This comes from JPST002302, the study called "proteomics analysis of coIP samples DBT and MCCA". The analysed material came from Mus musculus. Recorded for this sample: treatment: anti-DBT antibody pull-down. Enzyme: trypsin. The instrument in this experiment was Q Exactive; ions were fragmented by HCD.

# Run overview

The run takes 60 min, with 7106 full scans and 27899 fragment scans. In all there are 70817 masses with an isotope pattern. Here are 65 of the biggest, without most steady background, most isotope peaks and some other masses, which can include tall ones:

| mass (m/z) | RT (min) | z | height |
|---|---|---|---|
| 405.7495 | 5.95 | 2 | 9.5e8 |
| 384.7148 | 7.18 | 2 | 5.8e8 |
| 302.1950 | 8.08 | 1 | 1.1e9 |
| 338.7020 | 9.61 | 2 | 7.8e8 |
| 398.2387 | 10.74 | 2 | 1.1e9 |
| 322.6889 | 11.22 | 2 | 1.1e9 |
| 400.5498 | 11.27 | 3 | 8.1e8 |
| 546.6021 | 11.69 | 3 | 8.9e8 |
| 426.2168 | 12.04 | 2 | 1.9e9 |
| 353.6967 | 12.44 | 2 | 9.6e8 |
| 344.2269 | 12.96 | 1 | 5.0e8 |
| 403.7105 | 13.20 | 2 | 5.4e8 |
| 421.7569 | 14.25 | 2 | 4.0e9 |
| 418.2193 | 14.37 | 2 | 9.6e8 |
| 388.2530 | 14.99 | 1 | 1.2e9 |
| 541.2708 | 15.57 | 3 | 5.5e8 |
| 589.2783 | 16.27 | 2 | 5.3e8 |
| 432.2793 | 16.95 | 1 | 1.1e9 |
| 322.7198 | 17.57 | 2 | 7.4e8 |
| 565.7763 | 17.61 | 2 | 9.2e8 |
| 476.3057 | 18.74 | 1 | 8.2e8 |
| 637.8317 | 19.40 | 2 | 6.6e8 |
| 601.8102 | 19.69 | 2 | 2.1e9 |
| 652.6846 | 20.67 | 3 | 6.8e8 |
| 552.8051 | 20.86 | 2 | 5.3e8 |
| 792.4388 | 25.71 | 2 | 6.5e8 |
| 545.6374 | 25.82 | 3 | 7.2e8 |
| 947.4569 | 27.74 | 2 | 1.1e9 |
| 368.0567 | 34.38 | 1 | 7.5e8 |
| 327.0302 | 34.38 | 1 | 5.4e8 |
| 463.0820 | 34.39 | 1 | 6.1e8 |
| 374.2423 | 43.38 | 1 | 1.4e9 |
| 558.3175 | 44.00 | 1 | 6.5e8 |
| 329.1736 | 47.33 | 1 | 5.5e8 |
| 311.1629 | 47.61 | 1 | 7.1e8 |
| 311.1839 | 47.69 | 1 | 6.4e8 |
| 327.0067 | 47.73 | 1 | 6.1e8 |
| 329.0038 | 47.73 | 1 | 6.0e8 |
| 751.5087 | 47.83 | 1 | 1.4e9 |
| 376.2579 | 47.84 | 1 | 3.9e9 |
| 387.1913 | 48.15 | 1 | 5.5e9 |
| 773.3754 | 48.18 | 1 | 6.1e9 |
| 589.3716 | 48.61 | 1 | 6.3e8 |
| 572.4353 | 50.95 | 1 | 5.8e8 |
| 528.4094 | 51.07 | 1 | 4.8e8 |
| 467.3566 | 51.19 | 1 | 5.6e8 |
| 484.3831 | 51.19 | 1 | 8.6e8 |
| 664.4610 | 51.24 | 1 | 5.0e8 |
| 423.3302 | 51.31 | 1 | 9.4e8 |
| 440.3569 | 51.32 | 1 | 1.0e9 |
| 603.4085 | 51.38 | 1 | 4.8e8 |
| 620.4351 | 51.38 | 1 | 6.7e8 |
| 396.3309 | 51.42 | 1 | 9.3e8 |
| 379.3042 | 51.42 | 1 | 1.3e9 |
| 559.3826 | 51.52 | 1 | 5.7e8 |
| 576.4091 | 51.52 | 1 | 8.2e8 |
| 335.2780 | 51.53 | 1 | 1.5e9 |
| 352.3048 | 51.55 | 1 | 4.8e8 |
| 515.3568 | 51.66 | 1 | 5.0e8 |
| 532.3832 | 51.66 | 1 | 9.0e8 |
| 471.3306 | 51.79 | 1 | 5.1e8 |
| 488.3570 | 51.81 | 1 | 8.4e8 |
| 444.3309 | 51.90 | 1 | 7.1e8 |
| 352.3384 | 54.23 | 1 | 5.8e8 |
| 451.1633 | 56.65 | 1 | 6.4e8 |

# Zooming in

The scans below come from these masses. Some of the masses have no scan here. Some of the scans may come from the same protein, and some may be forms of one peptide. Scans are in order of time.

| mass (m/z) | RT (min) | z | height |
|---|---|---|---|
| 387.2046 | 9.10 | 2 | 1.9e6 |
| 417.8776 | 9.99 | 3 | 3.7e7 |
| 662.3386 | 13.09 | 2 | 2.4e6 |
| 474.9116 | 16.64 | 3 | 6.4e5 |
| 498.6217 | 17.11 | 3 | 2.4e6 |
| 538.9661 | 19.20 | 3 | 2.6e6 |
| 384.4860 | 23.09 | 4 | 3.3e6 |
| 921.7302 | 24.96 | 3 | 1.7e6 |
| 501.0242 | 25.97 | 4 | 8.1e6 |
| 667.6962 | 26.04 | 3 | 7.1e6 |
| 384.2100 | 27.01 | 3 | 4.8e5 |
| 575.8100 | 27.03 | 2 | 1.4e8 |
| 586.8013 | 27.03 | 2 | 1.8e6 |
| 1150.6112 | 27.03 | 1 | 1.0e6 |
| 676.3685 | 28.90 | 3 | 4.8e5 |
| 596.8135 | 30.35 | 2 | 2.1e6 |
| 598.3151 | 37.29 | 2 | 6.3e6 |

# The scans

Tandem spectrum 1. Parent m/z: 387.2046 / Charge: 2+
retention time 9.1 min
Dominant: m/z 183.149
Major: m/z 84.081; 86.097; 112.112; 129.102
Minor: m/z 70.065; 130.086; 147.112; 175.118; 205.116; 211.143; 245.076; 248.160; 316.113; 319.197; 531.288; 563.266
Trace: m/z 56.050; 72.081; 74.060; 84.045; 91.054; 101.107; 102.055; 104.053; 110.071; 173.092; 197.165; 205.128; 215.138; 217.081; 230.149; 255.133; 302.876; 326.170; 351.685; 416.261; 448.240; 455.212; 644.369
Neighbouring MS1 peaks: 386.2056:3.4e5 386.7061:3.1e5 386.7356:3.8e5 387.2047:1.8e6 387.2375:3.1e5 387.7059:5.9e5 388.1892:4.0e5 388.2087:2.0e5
Assignments: 147.112 is y1, 248.160 is y2, 319.197 is y3, 448.240 is y4, 563.266 is y5, 211.143 is b2, 326.170 is b3, 455.212 is b4, 129.102 is y1-H2O, 130.086 is y1-NH3, 230.149 is y2-H2O, 70.065 is a1, 183.149 is a2, 173.092 is internal-AT, 217.081 is internal-DE-CO, 245.076 is internal-DE, 316.113 is internal-DEA, 74.060 is imm(T), 84.045 is imm(E-H2O), 84.081 is imm(K-NH3), 86.097 is imm(L/I), 101.107 is imm(K), 102.055 is imm(E)
Peptide: [Delta:H(2)C(2)]-ALDEATK
Posterior probability: 0.90

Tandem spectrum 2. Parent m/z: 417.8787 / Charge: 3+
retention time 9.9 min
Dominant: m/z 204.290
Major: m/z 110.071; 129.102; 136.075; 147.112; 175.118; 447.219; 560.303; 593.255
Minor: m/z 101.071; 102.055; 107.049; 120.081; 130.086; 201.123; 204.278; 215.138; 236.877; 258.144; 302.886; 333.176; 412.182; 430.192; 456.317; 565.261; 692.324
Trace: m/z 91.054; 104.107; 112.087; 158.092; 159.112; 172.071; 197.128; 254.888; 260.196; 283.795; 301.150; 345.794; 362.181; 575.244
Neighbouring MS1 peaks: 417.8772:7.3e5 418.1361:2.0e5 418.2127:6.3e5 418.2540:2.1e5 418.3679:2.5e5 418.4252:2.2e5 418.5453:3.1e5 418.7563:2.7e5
Assignments: 147.112 is y1, 333.176 is y3, 447.219 is y4, 560.303 is y5, 301.150 is b3, 430.192 is b4, 593.255 is b5, 692.324 is b6, 129.102 is y1-H2O, 130.086 is y1-NH3, 258.144 is y2-H2O, 412.182 is b4-H2O, 575.244 is b5-H2O, 565.261 is a5, 172.071 is internal-NG, 102.055 is imm(E), 136.075 is imm(Y)
Peptide: KGDEYVINGQ[Deamidated]K
Posterior probability: 0.80
Other possibilities: KGDEYVIN[Deamidated]GQK, 0.15
The peaks do not settle the modification site.

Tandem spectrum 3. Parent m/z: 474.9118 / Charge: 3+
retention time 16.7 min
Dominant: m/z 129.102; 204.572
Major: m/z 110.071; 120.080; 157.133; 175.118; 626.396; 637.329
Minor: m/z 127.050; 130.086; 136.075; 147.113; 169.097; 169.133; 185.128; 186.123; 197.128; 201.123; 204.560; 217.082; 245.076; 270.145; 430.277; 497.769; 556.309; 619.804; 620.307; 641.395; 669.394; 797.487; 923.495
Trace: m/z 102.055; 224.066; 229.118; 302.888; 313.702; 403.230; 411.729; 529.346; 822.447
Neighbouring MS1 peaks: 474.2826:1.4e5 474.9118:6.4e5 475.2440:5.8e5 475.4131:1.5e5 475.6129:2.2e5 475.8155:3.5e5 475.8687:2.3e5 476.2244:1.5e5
Assignments: 175.118 is y1, 403.230 is y3, 637.329 is y5, 822.447 is y6, 411.729 is y6 2+, 923.495 is y7, 497.769 is y8 2+, 619.804 is y10 2+, 185.128 is b2, 620.307 is y5-NH3, 157.133 is a2, 102.055 is imm(E), 136.075 is imm(Y)
Peptide: ALDEATK[Carbamidomethyl]YALDR
Posterior probability: 0.90

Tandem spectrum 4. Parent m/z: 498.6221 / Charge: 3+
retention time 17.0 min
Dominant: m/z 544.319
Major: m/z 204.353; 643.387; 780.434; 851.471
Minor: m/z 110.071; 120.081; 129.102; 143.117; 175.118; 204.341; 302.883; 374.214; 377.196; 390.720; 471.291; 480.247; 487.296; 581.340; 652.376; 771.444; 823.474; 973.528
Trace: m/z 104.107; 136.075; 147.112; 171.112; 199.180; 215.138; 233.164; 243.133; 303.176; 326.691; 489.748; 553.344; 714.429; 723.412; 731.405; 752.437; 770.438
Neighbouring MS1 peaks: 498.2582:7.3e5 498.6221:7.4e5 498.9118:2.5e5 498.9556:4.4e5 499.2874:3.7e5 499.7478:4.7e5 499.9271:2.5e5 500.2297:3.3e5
Assignments: 175.118 is y1, 303.176 is y2, 374.214 is y3, 487.296 is y4, 544.319 is y5, 643.387 is y6, 714.429 is y7, 771.444 is y8, 581.340 is b5, 652.376 is b6, 326.691 is b6 2+, 723.412 is b7, 780.434 is b8, 390.720 is b8 2+, 851.471 is b9, 553.344 is a5, 752.437 is a8, 823.474 is a9, 143.117 is internal-VA-CO, 171.112 is internal-VA
Peptide: [Delta:H(2)C(2)]-TRPTVAAGAVGLAQR
Posterior probability: 0.70

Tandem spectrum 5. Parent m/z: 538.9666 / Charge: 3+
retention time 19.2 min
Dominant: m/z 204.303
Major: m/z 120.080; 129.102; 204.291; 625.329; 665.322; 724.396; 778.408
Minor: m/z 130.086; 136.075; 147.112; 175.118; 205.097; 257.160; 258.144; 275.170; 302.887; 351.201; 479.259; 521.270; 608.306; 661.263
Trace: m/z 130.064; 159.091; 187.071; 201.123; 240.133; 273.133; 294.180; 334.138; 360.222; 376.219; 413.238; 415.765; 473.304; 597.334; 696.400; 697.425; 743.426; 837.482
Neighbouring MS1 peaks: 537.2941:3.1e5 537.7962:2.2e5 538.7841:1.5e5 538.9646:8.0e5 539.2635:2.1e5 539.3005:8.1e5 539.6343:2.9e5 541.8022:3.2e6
Assignments: 147.112 is y1, 294.180 is y2, 351.201 is y3, 479.259 is y5, 240.133 is y5 2+, 608.306 is y6, 665.322 is y7, 778.408 is y8, 625.329 is b5, 724.396 is b6, 837.482 is b7, 597.334 is b11 2+, 129.102 is y1-H2O, 130.086 is y1-NH3, 696.400 is a6, 187.071 is internal-GE, 205.097 is internal-GF, 413.238 is internal-LIGE, 120.080 is imm(F)
Peptide: VPK[Carbamidomethyl]ENVLIGEGAGFK
Posterior probability: 0.70

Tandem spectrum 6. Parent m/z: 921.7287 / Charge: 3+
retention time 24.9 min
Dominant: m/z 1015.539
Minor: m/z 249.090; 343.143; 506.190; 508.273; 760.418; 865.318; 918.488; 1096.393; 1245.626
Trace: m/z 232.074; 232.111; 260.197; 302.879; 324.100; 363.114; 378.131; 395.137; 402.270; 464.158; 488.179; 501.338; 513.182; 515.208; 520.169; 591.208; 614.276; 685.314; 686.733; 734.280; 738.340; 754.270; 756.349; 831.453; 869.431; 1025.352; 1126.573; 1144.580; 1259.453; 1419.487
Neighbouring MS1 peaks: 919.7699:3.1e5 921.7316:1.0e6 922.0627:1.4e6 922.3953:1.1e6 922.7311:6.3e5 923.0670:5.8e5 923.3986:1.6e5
Assignments: 260.197 is y2, 402.270 is y4, 501.338 is y5, 760.418 is y8, 831.453 is y9, 918.488 is y10, 1015.539 is y11, 508.273 is y11 2+, 1144.580 is y12, 1245.626 is y13, 249.090 is b2, 378.131 is b3, 506.190 is b4, 734.280 is b6, 865.318 is b7, 1025.352 is b8, 1096.393 is b9, 1259.453 is b10, 1419.487 is b11, 1126.573 is y12-H2O, 488.179 is b4-H2O, 232.074 is internal-C[Carbamidomethyl]A, 324.100 is internal-YC[Carbamidomethyl], 363.114 is internal-MC[Carbamidomethyl]A, 395.137 is internal-C[Carbamidomethyl]AY, 515.208 is internal-PSAGSD, 520.169 is internal-PMMC[Carbamidomethyl], 591.208 is internal-PMMC[Carbamidomethyl]A, 754.270 is internal-PMMC[Carbamidomethyl]AY
Peptide: M[Oxidation]TEQPMMC[Carbamidomethyl]AYC[Carbamidomethyl]VTEPSAGSDVAAIK
Posterior probability: 0.99

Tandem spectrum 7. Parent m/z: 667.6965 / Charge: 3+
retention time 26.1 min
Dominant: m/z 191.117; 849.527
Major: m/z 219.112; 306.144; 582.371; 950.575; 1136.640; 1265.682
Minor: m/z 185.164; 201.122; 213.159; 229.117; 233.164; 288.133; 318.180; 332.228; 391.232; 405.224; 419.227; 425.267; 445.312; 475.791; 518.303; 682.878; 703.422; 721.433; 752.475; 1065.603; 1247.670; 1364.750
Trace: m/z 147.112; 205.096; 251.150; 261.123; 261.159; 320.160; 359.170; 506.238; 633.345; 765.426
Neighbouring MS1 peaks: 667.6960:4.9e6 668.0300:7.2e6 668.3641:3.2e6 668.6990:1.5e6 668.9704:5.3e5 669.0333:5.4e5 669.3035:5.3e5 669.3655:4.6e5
Assignments: 147.112 is y1, 332.228 is y3, 445.312 is y4, 582.371 is y5, 752.475 is y7, 849.527 is y8, 425.267 is y8 2+, 950.575 is y9, 475.791 is y9 2+, 1065.603 is y10, 1136.640 is y11, 1265.682 is y12, 633.345 is y12 2+, 1364.750 is y13, 682.878 is y13 2+, 219.112 is b2, 320.160 is b3, 1247.670 is y12-H2O, 359.170 is b4-H2O, 506.238 is b5-H2O, 191.117 is a2, 185.164 is internal-IV-CO, 201.122 is internal-VE-CO, 205.096 is internal-GF, 213.159 is internal-IV, 229.117 is internal-VE, 233.164 is internal-FI-CO, 251.150 is internal-IH, 261.159 is internal-FI, 288.133 is internal-FTG-H2O, 306.144 is internal-FTG, 318.180 is internal-GFI, 405.224 is internal-PGIH, 419.227 is internal-TGFI, 518.303 is internal-PGIHI
Peptide: AFTGFIVEADTPGIHIGKK
Posterior probability: 0.99

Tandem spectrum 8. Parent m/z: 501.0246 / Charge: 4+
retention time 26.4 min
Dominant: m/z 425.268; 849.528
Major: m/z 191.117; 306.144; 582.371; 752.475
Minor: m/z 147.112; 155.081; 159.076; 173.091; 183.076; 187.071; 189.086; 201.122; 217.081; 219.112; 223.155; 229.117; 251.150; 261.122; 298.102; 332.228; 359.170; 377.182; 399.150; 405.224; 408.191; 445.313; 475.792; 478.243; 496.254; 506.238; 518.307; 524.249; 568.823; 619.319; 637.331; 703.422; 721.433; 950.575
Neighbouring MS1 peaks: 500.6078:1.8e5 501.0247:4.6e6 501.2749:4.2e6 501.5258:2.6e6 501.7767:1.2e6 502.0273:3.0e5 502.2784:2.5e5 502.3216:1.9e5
Same neutral mass as scan 7, in a different charge state and at about the same time. Shared peaks include scan 7's y3, y4, y5, y7, y8, y8 2+, y9 and y9 2+.
Assignments: 147.112 is y1, 332.228 is y3, 445.313 is y4, 582.371 is y5, 752.475 is y7, 849.528 is y8, 425.268 is y8 2+, 950.575 is y9, 475.792 is y9 2+, 568.823 is y11 2+, 219.112 is b2, 377.182 is b4, 524.249 is b5, 637.331 is b6, 359.170 is b4-H2O, 506.238 is b5-H2O, 619.319 is b6-H2O, 191.117 is a2, 496.254 is a5, 155.081 is internal-PG, 159.076 is internal-TG, 187.071 is internal-AD, 189.086 is internal-DT-CO, 201.122 is internal-VE-CO, 217.081 is internal-DT, 223.155 is internal-IH-CO, 229.117 is internal-VE, 251.150 is internal-IH, 306.144 is internal-FTG, 405.224 is internal-PGIH, 518.307 is internal-PGIHI
Peptide: AFTGFIVEADTPGIHIGKK
Posterior probability: 0.99

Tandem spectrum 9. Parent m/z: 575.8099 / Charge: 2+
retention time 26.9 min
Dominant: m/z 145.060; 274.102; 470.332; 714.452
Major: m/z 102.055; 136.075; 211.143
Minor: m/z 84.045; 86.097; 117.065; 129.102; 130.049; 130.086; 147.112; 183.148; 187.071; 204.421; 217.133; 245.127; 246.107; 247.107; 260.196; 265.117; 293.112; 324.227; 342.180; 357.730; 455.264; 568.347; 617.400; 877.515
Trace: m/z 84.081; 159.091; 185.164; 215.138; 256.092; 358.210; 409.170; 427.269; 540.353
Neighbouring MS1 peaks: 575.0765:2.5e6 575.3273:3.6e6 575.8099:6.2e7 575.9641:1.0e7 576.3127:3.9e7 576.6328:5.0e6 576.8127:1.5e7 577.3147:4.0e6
Assignments: 147.112 is y1, 260.196 is y2, 470.332 is y4, 617.400 is y5, 714.452 is y6, 357.730 is y6 2+, 877.515 is y7, 145.060 is b2, 274.102 is b3, 129.102 is y1-H2O, 130.086 is y1-NH3, 256.092 is b3-H2O, 117.065 is a2, 246.107 is a3, 183.148 is internal-PL-CO, 187.071 is internal-GE, 211.143 is internal-PL, 217.133 is internal-PF-CO, 245.127 is internal-PF, 265.117 is internal-EY-CO, 293.112 is internal-EY, 324.227 is internal-PLI, 342.180 is internal-PFP, 358.210 is internal-FPL, 455.264 is internal-PFPL, 568.347 is internal-PFPLI, 84.045 is imm(E-H2O), 84.081 is imm(K-NH3), 86.097 is imm(L/I), 102.055 is imm(E), 136.075 is imm(Y)
Peptide: SGEYPFPLIK
Posterior probability: 0.99

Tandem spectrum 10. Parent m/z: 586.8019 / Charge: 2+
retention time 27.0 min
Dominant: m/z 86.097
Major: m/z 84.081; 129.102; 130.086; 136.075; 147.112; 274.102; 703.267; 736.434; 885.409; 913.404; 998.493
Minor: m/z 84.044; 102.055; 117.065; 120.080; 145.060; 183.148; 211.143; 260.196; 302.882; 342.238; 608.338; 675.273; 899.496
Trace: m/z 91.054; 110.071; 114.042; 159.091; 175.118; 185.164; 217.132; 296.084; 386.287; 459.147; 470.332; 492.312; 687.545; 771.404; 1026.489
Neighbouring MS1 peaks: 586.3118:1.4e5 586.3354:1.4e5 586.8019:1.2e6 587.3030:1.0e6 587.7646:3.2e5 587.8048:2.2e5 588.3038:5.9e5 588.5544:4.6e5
Compared with scan 9, the neutral mass is about 21.98 Da heavier. The peaks in common include scan 9's b2, y1, y2 and y4. Shifted by that mass: scan 9's b3 to 296.084.
Assignments: 147.112 is y1, 260.196 is y2, 470.332 is y4, 145.060 is b2, 296.084 is b3, 459.147 is b4, 703.267 is b6, 913.404 is b8, 1026.489 is b9, 129.102 is y1-H2O, 130.086 is y1-NH3, 117.065 is a2, 675.273 is a6, 885.409 is a8, 998.493 is a9, 183.148 is internal-PL-CO, 211.143 is internal-PL, 84.081 is imm(K-NH3), 86.097 is imm(L/I), 120.080 is imm(F), 136.075 is imm(Y)
Peptide: SGEYPFPLIK with a sodium ion in place of a proton (+21.982 Da) (unlocalised)
Posterior probability: 0.90

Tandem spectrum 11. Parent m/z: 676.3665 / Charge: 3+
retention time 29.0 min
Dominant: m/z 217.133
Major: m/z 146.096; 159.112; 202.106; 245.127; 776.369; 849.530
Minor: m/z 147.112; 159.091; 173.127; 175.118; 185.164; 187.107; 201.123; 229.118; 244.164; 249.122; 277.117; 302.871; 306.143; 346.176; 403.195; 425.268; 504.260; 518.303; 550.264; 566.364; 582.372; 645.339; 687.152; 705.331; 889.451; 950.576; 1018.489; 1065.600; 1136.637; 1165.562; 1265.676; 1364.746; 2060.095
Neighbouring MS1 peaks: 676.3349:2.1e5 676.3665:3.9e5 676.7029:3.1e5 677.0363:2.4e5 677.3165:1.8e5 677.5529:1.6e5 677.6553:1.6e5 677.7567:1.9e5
Relative to scan 8, this peptide measures about 26.01 Da heavier. The peaks in common include that scan's y1, y5, y8, y8 2+ and y9. Shifted by that mass: that scan's b2 to 245.127, b4 to 403.195, b5 to 550.264.
Assignments: 147.112 is y1, 582.372 is y5, 849.530 is y8, 425.268 is y8 2+, 950.576 is y9, 1065.600 is y10, 1136.637 is y11, 1265.676 is y12, 1364.746 is y13, 245.127 is b2, 346.176 is b3, 403.195 is b4, 550.264 is b5, 645.339 is b6-H2O, 217.133 is a2, 306.143 is internal-FTG, 518.303 is internal-PGIHI
Peptide: [Delta:H(2)C(2)]-AFTGFIVEADTPGIHIGKK
Posterior probability: 0.80

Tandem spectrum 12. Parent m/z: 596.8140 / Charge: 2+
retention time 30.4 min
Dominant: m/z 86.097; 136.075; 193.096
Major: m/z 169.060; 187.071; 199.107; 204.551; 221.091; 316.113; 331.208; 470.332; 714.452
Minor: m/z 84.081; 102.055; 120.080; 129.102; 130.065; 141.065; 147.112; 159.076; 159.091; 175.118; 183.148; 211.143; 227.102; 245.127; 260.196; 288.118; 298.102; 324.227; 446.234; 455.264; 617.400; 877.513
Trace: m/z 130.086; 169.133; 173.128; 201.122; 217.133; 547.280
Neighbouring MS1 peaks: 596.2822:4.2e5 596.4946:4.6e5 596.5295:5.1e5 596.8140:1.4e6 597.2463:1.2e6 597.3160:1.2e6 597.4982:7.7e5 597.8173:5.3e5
Compared with scan 9, this peptide measures about 42.01 Da heavier. The peaks in common include that scan's y1, y2, y4, y5, y6 and y7. Shifted by that mass: that scan's b2 to 187.071, b3 to 316.113.
Assignments: 147.112 is y1, 260.196 is y2, 470.332 is y4, 617.400 is y5, 714.452 is y6, 877.513 is y7, 187.071 is b2, 316.113 is b3, 129.102 is y1-H2O, 130.086 is y1-NH3, 169.060 is b2-H2O, 298.102 is b3-H2O, 102.055 is a1, 159.076 is a2, 288.118 is a3, 183.148 is internal-PL-CO, 211.143 is internal-PL, 217.133 is internal-PF-CO, 245.127 is internal-PF, 324.227 is internal-PLI, 455.264 is internal-PFPL, 84.081 is imm(K-NH3), 86.097 is imm(L/I), 120.080 is imm(F), 136.075 is imm(Y)
Peptide: [Acetyl]-SGEYPFPLIK
Posterior probability: 0.85

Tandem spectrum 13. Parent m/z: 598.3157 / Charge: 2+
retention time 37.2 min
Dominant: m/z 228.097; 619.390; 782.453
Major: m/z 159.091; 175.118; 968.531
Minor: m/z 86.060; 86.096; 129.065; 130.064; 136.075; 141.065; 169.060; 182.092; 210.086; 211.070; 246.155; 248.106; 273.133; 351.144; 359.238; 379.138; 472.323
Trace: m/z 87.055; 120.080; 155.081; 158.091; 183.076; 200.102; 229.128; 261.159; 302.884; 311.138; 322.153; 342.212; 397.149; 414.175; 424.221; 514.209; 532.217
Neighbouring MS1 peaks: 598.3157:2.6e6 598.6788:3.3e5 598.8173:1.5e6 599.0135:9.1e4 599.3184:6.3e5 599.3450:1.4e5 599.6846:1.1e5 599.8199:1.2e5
Assignments: 175.118 is y1, 246.155 is y2, 359.238 is y3, 472.323 is y4, 619.390 is y5, 782.453 is y6, 968.531 is y7, 228.097 is b2, 414.175 is b3, 158.091 is y1-NH3, 229.128 is y2-NH3, 342.212 is y3-NH3, 210.086 is b2-H2O, 211.070 is b2-NH3, 397.149 is b3-NH3, 86.060 is a1, 200.102 is a2, 261.159 is internal-FL, 311.138 is internal-YF, 424.221 is internal-YFL, 86.096 is imm(L/I), 87.055 is imm(N), 120.080 is imm(F), 136.075 is imm(Y), 159.091 is imm(W)
Peptide: [Acetyl]-ANWYFLLAR
Posterior probability: 0.70

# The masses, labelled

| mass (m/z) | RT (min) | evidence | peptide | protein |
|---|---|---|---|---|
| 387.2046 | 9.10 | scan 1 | [Delta:H(2)C(2)]-ALDEATK | Acadm |
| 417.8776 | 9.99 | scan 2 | KGDEYVINGQ[Deamidated]K (site uncertain) | Acadm |
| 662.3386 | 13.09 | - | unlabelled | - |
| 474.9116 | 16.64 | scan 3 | ALDEATK[Carbamidomethyl]YALDR | Acadm |
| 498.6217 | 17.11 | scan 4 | [Delta:H(2)C(2)]-TRPTVAAGAVGLAQR (uncertain) | Acadm, if the peptide is right |
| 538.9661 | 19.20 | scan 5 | VPK[Carbamidomethyl]ENVLIGEGAGFK (uncertain) | Acadm, if the peptide is right |
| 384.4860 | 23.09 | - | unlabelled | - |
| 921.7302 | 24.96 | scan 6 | M[Oxidation]TEQPMMC[Carbamidomethyl]AYC[Carbamidomethyl]VTEPSAGSDVAAIK | Acadm |
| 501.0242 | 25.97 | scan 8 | AFTGFIVEADTPGIHIGKK | Acadm |
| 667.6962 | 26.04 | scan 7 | AFTGFIVEADTPGIHIGKK | Acadm |
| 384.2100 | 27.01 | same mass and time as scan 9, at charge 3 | SGEYPFPLIK | Acadm |
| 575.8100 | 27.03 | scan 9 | SGEYPFPLIK | Acadm |
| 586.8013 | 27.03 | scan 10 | SGEYPFPLIK and a sodium ion in place of a proton (+21.982 Da), position not fixed by the fragments | Acadm |
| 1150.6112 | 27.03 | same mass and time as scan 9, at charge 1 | SGEYPFPLIK | Acadm |
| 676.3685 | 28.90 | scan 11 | [Delta:H(2)C(2)]-AFTGFIVEADTPGIHIGKK (uncertain) | Acadm, if the peptide is right |
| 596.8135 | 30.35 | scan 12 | [Acetyl]-SGEYPFPLIK | Acadm |
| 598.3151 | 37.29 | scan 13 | [Acetyl]-ANWYFLLAR (uncertain) | Acadm, if the peptide is right |

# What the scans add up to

- Scans 1, 2, 3, 6, 7, 8, 9, 10 and 12: 6 peptides of Medium-chain specific acyl-CoA dehydrogenase, mitochondrial (Acadm, P45952). These scans cover residues 70-79, 149-173, 179-189, 218-236 and 295-306 of its 421 residues. Scans 4, 5, 11 and 13 may belong here too.